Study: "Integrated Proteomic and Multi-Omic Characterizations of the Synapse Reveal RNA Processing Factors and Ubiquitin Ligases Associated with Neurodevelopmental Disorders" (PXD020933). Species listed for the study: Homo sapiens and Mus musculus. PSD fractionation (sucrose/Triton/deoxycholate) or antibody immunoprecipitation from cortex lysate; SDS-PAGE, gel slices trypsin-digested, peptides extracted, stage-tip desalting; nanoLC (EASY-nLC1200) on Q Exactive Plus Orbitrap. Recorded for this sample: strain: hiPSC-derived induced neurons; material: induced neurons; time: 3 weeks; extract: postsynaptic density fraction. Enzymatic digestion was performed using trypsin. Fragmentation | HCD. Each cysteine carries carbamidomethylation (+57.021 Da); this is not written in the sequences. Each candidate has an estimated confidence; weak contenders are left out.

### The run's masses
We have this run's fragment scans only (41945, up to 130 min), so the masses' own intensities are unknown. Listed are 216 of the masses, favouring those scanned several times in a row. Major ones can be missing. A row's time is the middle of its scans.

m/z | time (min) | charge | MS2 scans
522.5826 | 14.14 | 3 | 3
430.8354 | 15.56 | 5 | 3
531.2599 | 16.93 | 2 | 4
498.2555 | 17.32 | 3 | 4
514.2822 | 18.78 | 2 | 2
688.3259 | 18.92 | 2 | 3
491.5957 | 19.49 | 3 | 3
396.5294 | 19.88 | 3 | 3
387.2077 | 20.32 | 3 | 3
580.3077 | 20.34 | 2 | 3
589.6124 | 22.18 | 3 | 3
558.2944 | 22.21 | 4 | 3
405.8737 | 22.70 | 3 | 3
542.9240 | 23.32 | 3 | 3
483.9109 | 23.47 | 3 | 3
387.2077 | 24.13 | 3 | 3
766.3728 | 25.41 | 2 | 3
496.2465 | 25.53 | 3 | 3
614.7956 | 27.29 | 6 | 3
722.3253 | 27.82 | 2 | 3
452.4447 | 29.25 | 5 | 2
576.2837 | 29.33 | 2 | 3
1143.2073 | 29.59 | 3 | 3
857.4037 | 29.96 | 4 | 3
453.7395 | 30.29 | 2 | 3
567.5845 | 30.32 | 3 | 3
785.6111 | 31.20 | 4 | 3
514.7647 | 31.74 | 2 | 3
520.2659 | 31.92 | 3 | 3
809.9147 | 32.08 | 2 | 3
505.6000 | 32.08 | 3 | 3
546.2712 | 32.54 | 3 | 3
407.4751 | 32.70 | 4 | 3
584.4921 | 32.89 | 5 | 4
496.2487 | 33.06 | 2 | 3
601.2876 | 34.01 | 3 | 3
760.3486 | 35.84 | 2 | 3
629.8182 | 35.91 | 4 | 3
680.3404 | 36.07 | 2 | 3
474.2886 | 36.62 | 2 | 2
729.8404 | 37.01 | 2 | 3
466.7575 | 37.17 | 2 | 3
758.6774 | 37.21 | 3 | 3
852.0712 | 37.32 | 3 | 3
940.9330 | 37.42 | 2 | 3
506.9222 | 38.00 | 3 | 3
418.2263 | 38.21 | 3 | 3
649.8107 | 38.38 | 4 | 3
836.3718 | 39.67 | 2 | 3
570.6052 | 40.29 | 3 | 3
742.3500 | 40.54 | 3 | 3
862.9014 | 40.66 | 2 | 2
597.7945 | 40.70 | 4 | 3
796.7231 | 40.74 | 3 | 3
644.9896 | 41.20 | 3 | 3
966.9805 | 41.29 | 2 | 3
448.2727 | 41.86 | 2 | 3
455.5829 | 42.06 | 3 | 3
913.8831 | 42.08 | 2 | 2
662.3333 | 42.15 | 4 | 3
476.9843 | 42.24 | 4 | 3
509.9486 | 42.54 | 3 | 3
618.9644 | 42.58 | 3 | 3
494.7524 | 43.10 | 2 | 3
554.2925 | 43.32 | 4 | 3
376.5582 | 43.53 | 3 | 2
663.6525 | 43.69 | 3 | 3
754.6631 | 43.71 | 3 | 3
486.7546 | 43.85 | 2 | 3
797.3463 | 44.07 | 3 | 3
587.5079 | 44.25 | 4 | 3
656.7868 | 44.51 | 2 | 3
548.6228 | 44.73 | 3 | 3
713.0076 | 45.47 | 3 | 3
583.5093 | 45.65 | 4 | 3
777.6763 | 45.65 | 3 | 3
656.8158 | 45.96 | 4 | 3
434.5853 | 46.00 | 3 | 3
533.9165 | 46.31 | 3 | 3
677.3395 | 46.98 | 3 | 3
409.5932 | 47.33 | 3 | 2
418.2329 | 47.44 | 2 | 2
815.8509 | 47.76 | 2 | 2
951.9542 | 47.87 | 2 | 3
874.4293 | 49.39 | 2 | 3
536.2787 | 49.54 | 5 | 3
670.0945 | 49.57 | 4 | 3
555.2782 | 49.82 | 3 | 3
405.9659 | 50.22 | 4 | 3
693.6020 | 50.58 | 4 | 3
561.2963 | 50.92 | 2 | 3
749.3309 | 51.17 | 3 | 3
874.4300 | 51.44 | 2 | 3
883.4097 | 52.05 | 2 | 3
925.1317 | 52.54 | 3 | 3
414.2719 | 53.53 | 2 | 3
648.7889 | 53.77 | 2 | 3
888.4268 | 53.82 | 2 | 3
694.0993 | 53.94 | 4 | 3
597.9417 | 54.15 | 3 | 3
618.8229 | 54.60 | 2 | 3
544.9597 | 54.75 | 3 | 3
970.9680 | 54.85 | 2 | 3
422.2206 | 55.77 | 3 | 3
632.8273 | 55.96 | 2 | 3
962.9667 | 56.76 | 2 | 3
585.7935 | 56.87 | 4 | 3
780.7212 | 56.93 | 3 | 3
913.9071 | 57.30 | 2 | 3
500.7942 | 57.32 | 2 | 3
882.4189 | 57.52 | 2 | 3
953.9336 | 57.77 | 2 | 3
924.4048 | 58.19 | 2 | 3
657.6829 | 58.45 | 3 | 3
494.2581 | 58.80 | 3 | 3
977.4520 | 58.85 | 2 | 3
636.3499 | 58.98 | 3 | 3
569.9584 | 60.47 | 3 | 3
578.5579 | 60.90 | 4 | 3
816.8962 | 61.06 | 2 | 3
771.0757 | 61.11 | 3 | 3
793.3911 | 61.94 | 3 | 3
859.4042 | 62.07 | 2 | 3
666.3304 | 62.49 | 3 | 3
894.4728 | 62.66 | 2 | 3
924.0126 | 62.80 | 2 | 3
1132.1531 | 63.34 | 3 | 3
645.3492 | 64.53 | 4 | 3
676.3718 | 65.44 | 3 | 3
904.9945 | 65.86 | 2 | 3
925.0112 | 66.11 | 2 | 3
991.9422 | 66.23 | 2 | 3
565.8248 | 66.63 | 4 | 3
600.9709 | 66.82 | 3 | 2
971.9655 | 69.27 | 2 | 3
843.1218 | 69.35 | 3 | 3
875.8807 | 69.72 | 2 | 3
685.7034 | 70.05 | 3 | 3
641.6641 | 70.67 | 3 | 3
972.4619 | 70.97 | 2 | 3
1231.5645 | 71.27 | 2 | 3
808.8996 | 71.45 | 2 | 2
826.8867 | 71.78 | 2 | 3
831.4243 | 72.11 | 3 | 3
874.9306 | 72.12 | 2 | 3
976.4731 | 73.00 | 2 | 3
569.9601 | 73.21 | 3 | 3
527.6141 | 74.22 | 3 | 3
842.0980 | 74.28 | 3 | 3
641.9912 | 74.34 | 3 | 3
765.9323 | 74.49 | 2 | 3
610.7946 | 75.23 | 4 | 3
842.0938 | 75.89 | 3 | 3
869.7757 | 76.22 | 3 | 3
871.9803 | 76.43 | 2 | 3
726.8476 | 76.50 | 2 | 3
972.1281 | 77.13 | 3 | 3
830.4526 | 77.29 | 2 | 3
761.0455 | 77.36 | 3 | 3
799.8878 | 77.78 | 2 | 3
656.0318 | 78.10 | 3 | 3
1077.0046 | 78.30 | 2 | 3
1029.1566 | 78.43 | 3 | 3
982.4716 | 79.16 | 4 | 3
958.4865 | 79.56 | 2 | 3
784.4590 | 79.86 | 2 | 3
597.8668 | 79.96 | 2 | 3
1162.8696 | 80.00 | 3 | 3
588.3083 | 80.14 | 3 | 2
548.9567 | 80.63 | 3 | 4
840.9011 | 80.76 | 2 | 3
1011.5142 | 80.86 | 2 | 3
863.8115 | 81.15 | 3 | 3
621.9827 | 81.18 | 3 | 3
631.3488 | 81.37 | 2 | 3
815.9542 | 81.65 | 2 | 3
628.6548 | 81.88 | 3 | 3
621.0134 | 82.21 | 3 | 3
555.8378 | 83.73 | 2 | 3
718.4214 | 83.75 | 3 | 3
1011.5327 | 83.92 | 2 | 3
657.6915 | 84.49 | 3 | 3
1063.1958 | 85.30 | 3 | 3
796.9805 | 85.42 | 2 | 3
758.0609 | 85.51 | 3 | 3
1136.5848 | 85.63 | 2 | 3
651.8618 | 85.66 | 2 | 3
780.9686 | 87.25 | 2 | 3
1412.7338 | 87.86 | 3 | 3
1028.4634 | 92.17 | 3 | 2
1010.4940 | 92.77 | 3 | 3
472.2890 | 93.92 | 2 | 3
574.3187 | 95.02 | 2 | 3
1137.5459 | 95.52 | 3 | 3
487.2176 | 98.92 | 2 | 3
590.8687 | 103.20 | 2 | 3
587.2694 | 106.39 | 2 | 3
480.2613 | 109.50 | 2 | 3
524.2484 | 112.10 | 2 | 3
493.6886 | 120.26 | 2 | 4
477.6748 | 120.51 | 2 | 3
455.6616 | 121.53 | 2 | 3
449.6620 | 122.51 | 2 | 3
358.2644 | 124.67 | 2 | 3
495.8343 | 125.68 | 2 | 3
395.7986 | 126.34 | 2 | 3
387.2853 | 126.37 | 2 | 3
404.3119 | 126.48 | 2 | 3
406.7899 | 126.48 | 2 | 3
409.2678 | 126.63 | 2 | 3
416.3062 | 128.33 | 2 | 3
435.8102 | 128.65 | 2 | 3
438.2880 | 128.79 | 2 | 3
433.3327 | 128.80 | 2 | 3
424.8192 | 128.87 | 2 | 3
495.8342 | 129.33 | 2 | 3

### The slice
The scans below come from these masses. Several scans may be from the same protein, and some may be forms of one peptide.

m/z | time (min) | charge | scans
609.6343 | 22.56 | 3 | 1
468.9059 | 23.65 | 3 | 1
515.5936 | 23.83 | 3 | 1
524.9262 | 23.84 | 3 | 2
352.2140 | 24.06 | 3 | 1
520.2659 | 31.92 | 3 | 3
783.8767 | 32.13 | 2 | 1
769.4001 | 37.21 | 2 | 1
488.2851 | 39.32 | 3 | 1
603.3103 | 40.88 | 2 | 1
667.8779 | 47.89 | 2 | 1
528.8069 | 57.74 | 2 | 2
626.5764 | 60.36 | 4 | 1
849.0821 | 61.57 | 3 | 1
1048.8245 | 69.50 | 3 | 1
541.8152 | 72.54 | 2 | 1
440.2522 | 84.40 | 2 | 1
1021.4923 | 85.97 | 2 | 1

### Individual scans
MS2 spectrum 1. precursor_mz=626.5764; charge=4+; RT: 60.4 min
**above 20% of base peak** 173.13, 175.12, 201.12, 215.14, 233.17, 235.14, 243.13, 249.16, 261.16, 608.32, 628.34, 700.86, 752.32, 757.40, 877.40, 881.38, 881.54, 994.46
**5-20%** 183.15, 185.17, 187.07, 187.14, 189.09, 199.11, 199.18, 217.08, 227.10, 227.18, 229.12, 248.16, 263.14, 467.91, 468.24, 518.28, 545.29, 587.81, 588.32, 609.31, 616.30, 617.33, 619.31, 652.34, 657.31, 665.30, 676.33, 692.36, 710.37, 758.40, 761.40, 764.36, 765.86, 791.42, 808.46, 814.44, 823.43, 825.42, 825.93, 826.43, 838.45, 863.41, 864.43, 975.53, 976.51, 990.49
Ions assigned:
248.16,y2
710.37,y6
975.53,y8
587.81,y10 2+
652.34,y11 2+
700.86,y12 2+
757.40,y13 2+
877.40,b8
990.49,b9
692.36,y6-H2O
249.16,a2
588.32,y10 2+ isotope
Proposed peptides:
  IYGADDIELLPEAQHKAEVYTK (0.90)
Protein: C-1-tetrahydrofolate synthase, cytoplasmic (MTHFD1, P11586)

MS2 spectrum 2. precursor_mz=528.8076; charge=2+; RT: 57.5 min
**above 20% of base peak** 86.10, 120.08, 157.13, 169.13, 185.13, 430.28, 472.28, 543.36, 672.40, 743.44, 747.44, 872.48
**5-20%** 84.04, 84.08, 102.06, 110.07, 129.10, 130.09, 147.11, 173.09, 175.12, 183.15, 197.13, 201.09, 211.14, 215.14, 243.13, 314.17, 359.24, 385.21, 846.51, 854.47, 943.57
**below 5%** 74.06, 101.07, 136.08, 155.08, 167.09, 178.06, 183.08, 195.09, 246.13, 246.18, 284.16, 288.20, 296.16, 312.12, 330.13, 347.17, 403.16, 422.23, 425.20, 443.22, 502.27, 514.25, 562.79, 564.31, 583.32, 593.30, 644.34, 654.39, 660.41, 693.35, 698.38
Ions assigned:
175.12,y1
288.20,y2
359.24,y3
430.28,y4
543.36,y5
672.40,y6
743.44,y7
872.48,y8
185.13,b2
314.17,b3
385.21,b4
514.25,b5
654.39,y6-H2O
854.47,y8-H2O
296.16,b3-H2O
157.13,a2
173.09,internal EA-CO
183.08,internal EA-H2O
201.09,internal EA
215.14,internal LE-CO
243.13,internal LE
312.12,internal EAE-H2O
330.13,internal EAE
84.04,E-H2O immonium
86.10,L/I immonium
102.06,E immonium
Proposed peptides:
  ALEAELAALR (0.99)
Protein: Alpha-internexin (INA, Q16352)

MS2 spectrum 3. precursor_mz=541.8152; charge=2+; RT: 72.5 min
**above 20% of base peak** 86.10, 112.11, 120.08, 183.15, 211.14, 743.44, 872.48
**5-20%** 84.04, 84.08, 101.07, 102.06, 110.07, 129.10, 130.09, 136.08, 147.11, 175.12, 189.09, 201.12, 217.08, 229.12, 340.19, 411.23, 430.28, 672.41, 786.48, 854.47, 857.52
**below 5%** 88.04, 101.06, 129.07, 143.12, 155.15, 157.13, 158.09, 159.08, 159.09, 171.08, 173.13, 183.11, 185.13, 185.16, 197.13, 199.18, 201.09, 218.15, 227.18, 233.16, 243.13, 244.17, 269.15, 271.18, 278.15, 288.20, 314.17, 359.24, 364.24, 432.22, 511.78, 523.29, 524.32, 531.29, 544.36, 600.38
Against scan 2, this peptide measures about 26.02 Da heavier. The peaks in common include that scan's y1, y2, y3, y4, y6, y7 and y8. Shifted by that mass: that scan's b2 to 211.14, b3 to 340.19, b4 to 411.23.
Ions assigned:
175.12,y1
288.20,y2
359.24,y3
430.28,y4
672.41,y6
743.44,y7
872.48,y8
211.14,b2
340.19,b3
411.23,b4
158.09,y1-NH3
271.18,y2-NH3
854.47,y8-H2O
183.15,a2
157.13,internal LA-CO
185.13,internal LA
201.09,internal EA
243.13,internal LE
314.17,internal LEA
84.04,E-H2O immonium
86.10,L/I immonium
102.06,E immonium
Proposed peptides:
  [Delta:H(2)C(2)]-ALEAELAALR (0.80)
Protein: Alpha-internexin (INA, Q16352), if the peptide is right

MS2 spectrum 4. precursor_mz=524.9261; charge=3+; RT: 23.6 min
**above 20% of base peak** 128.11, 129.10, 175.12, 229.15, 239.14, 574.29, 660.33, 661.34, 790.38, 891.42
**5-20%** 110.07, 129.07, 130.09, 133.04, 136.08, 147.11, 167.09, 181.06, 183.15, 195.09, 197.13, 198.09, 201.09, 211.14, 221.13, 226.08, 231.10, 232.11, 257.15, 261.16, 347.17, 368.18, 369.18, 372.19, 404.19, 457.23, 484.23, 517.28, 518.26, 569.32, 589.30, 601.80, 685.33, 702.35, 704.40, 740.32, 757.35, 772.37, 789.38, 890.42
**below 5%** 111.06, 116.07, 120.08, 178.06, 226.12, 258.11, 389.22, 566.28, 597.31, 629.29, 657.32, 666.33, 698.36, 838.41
Ions assigned:
175.12,y1
404.19,y3
517.28,y4
574.29,y5
702.35,y6
685.33,y6-NH3
226.08,b2-H2O
740.32,b6-H2O
Proposed peptides:
  [Formyl]-TNEKEQLQGLNDR (0.35)
Protein: Alpha-internexin (INA, Q16352), if the peptide is right

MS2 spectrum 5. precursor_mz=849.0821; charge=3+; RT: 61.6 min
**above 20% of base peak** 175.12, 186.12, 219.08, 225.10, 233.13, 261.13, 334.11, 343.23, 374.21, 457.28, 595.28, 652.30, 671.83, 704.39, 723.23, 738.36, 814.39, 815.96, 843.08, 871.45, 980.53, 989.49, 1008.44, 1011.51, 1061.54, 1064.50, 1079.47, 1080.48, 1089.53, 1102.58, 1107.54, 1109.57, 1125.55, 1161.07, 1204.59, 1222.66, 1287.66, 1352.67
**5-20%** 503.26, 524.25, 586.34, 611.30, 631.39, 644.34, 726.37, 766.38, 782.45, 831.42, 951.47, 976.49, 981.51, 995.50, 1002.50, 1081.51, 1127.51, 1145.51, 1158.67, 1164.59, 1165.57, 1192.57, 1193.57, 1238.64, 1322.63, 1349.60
Ions assigned:
631.39,y5
989.49,y8
1102.58,y9
1287.66,y11
644.34,y11 2+
1011.51,y18 2+
1125.55,y20 2+
1161.07,y21 2+
1204.59,y22 2+
225.10,b2
524.25,b5
595.28,b6
652.30,b7
1002.50,y18-H2O 2+
843.08,precursor-H2O 3+
Proposed peptides:
  HSAEVAGYQDSIGQLENDLRNTK (0.90)
Protein: Alpha-internexin (INA, Q16352)

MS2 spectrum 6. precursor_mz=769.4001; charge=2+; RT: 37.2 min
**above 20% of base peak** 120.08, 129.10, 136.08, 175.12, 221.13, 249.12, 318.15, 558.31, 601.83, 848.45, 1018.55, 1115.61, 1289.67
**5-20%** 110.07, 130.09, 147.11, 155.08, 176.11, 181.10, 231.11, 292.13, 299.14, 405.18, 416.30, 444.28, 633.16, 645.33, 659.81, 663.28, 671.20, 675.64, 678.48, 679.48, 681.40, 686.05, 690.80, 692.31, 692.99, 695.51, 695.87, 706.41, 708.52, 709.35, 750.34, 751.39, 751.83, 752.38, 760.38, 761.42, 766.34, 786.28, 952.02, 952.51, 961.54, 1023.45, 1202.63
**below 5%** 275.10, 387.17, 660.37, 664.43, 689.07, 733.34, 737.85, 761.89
Ions assigned:
175.12,y1
416.30,y3
660.37,y5
761.42,y6
848.45,y7
961.54,y8
1018.55,y9
1115.61,y10
558.31,y10 2+
1202.63,y11
601.83,y11 2+
1289.67,y12
645.33,y12 2+
695.87,y13 2+
249.12,b2
231.11,b2-H2O
318.15,b3-H2O
405.18,b4-H2O
221.13,a2
155.08,internal PG
120.08,F immonium
Proposed peptides:
  FTSSPGLSTEDLKR (0.99)
Protein: Peripheral plasma membrane protein CASK (CASK, O14936)

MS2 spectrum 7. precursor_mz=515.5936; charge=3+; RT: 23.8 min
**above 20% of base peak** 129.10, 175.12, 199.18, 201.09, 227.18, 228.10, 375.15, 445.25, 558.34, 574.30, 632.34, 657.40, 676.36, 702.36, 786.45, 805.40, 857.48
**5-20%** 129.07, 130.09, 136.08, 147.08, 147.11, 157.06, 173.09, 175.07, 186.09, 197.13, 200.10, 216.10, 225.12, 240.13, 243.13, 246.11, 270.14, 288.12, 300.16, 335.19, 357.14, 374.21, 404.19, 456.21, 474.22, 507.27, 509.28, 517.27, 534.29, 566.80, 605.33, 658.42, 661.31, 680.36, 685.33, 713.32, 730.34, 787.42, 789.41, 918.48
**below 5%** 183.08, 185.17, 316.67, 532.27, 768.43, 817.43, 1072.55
Ions assigned:
175.12,y1
404.19,y3
574.30,y5
702.36,y6
1072.55,y9
216.10,b2
730.34,b6
685.33,y6-NH3
456.21,b4-NH3
713.32,b6-NH3
Proposed peptides:
  TNEKEQLQGLNDR (0.99)
Protein: Alpha-internexin (INA, Q16352)

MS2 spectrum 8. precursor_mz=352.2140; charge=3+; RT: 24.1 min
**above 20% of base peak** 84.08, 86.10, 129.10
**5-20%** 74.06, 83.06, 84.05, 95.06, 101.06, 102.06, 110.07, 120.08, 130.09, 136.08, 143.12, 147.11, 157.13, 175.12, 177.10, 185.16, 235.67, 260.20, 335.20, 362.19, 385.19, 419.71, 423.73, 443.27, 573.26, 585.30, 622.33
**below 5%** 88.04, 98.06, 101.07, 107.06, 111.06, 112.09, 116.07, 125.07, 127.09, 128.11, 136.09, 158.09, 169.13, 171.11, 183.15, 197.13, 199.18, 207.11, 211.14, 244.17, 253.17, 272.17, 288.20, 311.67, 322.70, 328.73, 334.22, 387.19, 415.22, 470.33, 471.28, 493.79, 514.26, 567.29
Ions assigned:
147.11,y1
74.06,y1 2+
260.20,y2
470.33,y4
235.67,y4 2+
471.28,y8 2+
585.30,b5
129.10,y1-H2O
130.09,y1-NH3
253.17,b2-NH3
127.09,b2-NH3 2+
567.29,b5-H2O
84.05,E-H2O immonium
84.08,K-NH3 immonium
86.10,L/I immonium
102.06,E immonium
112.09,R-NH3 immonium
Proposed peptides:
  LREEGPIIK (0.95)
Protein: Rho guanine nucleotide exchange factor 11 (ARHGEF11, O15085)

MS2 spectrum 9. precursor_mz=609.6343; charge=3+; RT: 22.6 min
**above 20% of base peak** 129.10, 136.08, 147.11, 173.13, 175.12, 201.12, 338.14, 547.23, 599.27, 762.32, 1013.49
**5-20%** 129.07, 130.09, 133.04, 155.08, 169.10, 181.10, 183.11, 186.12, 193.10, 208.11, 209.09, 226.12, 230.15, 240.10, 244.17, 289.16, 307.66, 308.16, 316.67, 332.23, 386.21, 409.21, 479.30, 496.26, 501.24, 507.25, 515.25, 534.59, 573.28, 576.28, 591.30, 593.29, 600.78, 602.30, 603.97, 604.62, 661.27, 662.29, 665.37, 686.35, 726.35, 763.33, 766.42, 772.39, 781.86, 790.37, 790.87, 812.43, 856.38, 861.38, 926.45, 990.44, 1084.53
Ions assigned:
147.11,y1
332.23,y3
479.30,y4
665.37,y5
766.42,y6
926.45,y7
1013.49,y8
507.25,y8 2+
1084.53,y9
230.15,b2
308.16,b5 2+
129.10,y1-H2O
130.09,y1-NH3
790.37,y13-H2O 2+
790.87,y13-NH3 2+
726.35,b6-NH3
603.97,precursor-NH3 3+
133.04,C(cam) immonium
Proposed peptides:
  TKQEQQASCTWFGKK (0.99)
Protein: Peripheral plasma membrane protein CASK (CASK, O14936)

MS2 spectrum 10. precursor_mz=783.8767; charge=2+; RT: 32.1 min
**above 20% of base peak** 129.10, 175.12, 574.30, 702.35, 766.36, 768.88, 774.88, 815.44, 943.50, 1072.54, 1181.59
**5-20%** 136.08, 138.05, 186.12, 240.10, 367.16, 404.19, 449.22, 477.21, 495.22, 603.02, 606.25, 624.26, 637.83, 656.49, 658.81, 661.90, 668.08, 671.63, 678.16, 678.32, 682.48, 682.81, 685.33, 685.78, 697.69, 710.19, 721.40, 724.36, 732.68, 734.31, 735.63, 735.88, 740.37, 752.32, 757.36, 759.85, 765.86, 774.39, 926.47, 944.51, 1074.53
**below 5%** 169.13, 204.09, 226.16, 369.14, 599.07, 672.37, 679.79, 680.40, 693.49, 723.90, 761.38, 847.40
Relative to scan 7, this peptide measures about 21.98 Da heavier. Shared peaks include that scan's y1, y3, y5, y6 and y9. Shifted by that mass: scan 7's b6 to 752.32.
Ions assigned:
175.12,y1
404.19,y3
574.30,y5
702.35,y6
815.44,y7
943.50,y8
1072.54,y9
495.22,b4
624.26,b5
752.32,b6
685.33,y6-NH3
926.47,y8-NH3
724.36,y12-H2O 2+
477.21,b4-H2O
606.25,b5-H2O
734.31,b6-H2O
847.40,b7-H2O
774.88,precursor-H2O 2+
Proposed peptides:
  TNEKEQLQGLNDR + a sodium ion in place of a proton (+21.982 Da) (site open) (0.90)
Protein: Alpha-internexin (INA, Q16352)

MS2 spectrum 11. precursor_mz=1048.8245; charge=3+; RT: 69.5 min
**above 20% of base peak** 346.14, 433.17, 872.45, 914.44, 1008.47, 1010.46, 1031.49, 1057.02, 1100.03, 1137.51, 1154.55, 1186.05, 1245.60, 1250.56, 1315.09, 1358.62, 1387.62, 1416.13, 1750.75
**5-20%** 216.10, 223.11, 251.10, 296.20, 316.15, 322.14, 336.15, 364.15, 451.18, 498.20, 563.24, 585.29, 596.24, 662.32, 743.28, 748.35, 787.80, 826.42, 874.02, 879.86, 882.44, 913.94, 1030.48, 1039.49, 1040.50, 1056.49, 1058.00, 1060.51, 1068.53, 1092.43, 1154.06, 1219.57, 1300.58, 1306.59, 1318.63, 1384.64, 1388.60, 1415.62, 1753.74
Ions assigned:
913.94,y16 2+
1100.03,y20 2+
1186.05,y22 2+
1250.56,y23 2+
1415.62,y26 2+
296.20,b3-H2O
1137.51,b22-H2O 2+
914.44,y16 2+ isotope
1416.13,y26 2+ isotope
Proposed peptides:
  LSLDSQEGDSGLDSGTERFPSLSESLM[Oxidation]NR isolated at M+1 (0.50)
  LSLDSQ[Deamidated]EGDSGLDSGTERFPSLSESLM[Oxidation]NR (0.10)
Protein: Rho guanine nucleotide exchange factor 11 (ARHGEF11, O15085), if the peptide is right

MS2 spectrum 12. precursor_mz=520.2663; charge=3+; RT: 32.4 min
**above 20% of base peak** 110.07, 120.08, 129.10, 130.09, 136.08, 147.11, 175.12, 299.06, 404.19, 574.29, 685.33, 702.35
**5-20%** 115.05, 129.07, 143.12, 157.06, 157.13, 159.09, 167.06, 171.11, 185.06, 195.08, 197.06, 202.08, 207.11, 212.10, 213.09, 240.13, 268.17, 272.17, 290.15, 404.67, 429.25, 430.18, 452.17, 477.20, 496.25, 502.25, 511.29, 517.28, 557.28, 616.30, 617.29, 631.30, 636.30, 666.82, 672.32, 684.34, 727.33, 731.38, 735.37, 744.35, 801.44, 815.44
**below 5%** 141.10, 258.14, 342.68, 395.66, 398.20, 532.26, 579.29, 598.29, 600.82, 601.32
Ions assigned:
175.12,y1
290.15,y2
404.19,y3
517.28,y4
574.29,y5
702.35,y6
815.44,y7
600.82,y10 2+
616.30,b5
744.35,b6
684.34,y6-H2O
685.33,y6-NH3
342.68,y6-H2O 2+
598.29,b5-H2O
727.33,b6-NH3
601.32,y10 2+ isotope
Proposed peptides:
  TNE[Methyl]KEQLQGLNDR (0.50)
  TNEKE[Methyl]QLQGLNDR (0.05)
Protein: Alpha-internexin (INA, Q16352), if the peptide is right

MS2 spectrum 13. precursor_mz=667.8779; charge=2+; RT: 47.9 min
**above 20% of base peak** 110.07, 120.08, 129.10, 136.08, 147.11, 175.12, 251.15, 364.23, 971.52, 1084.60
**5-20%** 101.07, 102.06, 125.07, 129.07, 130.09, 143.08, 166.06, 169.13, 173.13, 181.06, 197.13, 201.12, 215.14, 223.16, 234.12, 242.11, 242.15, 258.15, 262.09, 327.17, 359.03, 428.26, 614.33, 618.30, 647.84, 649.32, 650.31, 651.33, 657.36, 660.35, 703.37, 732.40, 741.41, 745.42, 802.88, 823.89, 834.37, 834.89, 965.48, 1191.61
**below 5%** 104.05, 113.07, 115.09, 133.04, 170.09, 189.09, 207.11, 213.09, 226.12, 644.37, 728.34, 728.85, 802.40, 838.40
Ions assigned:
175.12,y1
644.37,y5
745.42,y6
971.52,y8
1084.60,y9
251.15,b2
364.23,b3
223.16,a2
173.13,internal TV-CO
201.12,internal TV
242.15,internal QL
101.07,Q immonium
102.06,E immonium
110.07,H immonium
Proposed peptides:
  IHLPETVEQLR (0.99)
Protein: Peripheral plasma membrane protein CASK (CASK, O14936)

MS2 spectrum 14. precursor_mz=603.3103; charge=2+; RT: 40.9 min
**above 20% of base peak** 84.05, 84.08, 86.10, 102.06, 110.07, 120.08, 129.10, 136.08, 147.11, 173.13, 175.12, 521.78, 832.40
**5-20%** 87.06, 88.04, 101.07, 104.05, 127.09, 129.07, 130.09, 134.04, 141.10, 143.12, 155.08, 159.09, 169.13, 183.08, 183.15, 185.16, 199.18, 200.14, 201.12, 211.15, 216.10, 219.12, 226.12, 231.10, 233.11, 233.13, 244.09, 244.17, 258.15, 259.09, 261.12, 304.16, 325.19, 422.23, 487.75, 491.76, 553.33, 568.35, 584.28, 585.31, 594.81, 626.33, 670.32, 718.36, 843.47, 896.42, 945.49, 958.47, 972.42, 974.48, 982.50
Ions assigned:
147.11,y1
718.36,y6
832.40,y7
945.49,y8
521.78,y9 2+
261.12,b2
129.10,y1-H2O
130.09,y1-NH3
258.15,y2-H2O
233.13,a2
325.19,internal PIN
84.05,E-H2O immonium
84.08,K-NH3 immonium
86.10,L/I immonium
87.06,N immonium
102.06,E immonium
136.08,Y immonium
Proposed peptides:
  YPINEEALEK (0.99)
Protein: 1-phosphatidylinositol 4,5-bisphosphate phosphodiesterase gamma-1 (PLCG1, P19174)

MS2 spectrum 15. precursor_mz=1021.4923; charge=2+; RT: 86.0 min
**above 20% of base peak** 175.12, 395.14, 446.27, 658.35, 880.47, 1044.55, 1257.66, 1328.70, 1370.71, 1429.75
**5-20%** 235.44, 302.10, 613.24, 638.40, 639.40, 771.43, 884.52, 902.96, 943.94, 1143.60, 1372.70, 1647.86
Ions assigned:
175.12,y1
446.27,y4
658.35,y6
771.43,y7
884.52,y8
1044.55,y9
1257.66,y11
1328.70,y12
1429.75,y13
1647.86,y15
395.14,b3
613.24,b5
Proposed peptides:
  SFCFATANVCLLPDSLAR (0.90)
Protein: Sphingomyelin phosphodiesterase 3 (SMPD3, Q9NY59)

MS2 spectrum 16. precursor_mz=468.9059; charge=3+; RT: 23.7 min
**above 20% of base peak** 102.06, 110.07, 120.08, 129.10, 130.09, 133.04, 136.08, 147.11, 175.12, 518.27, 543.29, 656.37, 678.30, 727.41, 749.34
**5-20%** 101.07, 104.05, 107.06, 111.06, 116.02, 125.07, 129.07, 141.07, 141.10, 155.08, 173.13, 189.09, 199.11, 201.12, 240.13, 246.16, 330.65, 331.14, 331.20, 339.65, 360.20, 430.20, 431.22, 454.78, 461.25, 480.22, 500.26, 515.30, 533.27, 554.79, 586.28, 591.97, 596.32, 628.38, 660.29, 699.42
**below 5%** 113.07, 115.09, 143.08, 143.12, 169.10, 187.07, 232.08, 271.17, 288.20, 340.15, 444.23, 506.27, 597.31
Ions assigned:
175.12,y1
246.16,y2
360.20,y3
461.25,y4
518.27,y5
678.30,y6
339.65,y6 2+
749.34,y7
430.20,b4
543.29,b5
656.37,b6
727.41,b7
500.26,y5-H2O
660.29,y6-H2O
330.65,y6-H2O 2+
331.14,y6-NH3 2+
515.30,a5
628.38,a6
187.07,internal EG
232.08,internal AC
102.06,E immonium
133.04,C(cam) immonium
Proposed peptides:
  RSEGLLACGTNAR (0.99)
Protein: Semaphorin-7A (SEMA7A, O75326)

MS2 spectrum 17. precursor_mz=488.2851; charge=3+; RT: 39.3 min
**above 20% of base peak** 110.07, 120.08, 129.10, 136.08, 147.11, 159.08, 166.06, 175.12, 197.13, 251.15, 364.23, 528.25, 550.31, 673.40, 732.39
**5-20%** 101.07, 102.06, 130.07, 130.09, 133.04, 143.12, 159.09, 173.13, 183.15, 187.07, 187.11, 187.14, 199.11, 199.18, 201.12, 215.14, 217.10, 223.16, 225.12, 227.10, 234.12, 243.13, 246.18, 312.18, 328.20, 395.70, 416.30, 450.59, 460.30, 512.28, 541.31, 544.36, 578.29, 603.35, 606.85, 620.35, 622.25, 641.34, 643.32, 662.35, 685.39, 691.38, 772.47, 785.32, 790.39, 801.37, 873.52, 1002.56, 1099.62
Compared with scan 13, the neutral mass is about 128.09 Da heavier. Shared peaks include that scan's b2 and b3. Shifted by that mass: scan 13's y5 to 772.47 (y6 here), y6 to 873.52 (y7 here), y8 to 1099.62 (y9 here).
Ions assigned:
147.11,y1
416.30,y3
544.36,y4
673.40,y5
772.47,y6
873.52,y7
1002.56,y8
1099.62,y9
550.31,y9 2+
606.85,y10 2+
450.59,y11 3+
251.15,b2
364.23,b3
691.38,b6
129.10,y1-H2O
130.09,y1-NH3
328.20,y5-H2O 2+
541.31,y9-H2O 2+
223.16,a2
101.07,Q immonium
102.06,E immonium
110.07,H immonium
Proposed peptides:
  IHLPETVEQLRK (0.99)
Protein: Peripheral plasma membrane protein CASK (CASK, O14936)

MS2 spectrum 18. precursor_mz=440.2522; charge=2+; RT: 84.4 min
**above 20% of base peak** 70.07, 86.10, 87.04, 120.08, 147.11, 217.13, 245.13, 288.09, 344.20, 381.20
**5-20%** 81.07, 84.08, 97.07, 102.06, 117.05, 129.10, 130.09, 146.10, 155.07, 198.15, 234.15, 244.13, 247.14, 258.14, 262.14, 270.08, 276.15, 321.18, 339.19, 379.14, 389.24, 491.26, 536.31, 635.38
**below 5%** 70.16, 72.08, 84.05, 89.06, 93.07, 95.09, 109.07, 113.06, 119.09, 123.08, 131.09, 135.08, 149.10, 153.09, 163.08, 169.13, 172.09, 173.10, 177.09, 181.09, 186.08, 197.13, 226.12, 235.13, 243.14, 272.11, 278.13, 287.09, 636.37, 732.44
Ions assigned:
147.11,y1
276.15,y2
389.24,y3
536.31,y4
635.38,y5
245.13,b2
344.20,b3
491.26,b4
129.10,y1-H2O
130.09,y1-NH3
258.14,y2-H2O
146.10,a1
217.13,a2
72.08,V immonium
84.05,E-H2O immonium
84.08,K-NH3 immonium
86.10,L/I immonium
102.06,E immonium
120.08,F immonium
Proposed peptides:
  [Delta:H(2)C(2)]-FAVFIEK (0.85)
Protein: Alpha-internexin (INA, Q16352)

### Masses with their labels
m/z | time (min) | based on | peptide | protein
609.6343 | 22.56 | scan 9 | TKQEQQASCTWFGKK | CASK
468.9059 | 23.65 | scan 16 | RSEGLLACGTNAR | SEMA7A
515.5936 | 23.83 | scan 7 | TNEKEQLQGLNDR | INA
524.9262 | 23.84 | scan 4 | [Formyl]-TNEKEQLQGLNDR (only a guess) | INA, if the peptide is right
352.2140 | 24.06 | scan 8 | LREEGPIIK | ARHGEF11
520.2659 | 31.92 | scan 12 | TNE[Methyl]KEQLQGLNDR (only a guess) | INA, if the peptide is right
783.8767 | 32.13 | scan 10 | TNEKEQLQGLNDR + a sodium ion in place of a proton (+21.982 Da) (site open) | INA
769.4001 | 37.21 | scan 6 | FTSSPGLSTEDLKR | CASK
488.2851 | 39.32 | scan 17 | IHLPETVEQLRK | CASK
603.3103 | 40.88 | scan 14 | YPINEEALEK | PLCG1
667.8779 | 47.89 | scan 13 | IHLPETVEQLR | CASK
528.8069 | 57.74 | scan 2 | ALEAELAALR | INA
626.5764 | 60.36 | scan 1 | IYGADDIELLPEAQHKAEVYTK | MTHFD1
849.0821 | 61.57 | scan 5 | HSAEVAGYQDSIGQLENDLRNTK | INA
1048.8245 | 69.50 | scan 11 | LSLDSQEGDSGLDSGTERFPSLSESLM[Oxidation]NR isolated at M+1 (uncertain) | ARHGEF11, if the peptide is right
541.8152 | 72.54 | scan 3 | [Delta:H(2)C(2)]-ALEAELAALR (uncertain) | INA, if the peptide is right
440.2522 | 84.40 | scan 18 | [Delta:H(2)C(2)]-FAVFIEK | INA
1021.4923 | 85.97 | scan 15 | SFCFATANVCLLPDSLAR | SMPD3

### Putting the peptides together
- Scans 2, 5, 7, 10 and 18: 4 peptides of Alpha-internexin (INA, Q16352). These scans cover residues 92-111, 121-130 and 347-369 of its 499 residues. Scans 3, 4 and 12 may belong here too.
- Scans 6, 9, 13 and 17: 4 peptides of Peripheral plasma membrane protein CASK (CASK, O14936). These scans cover residues 48-61, 286-297 and 690-704 of its 926 residues.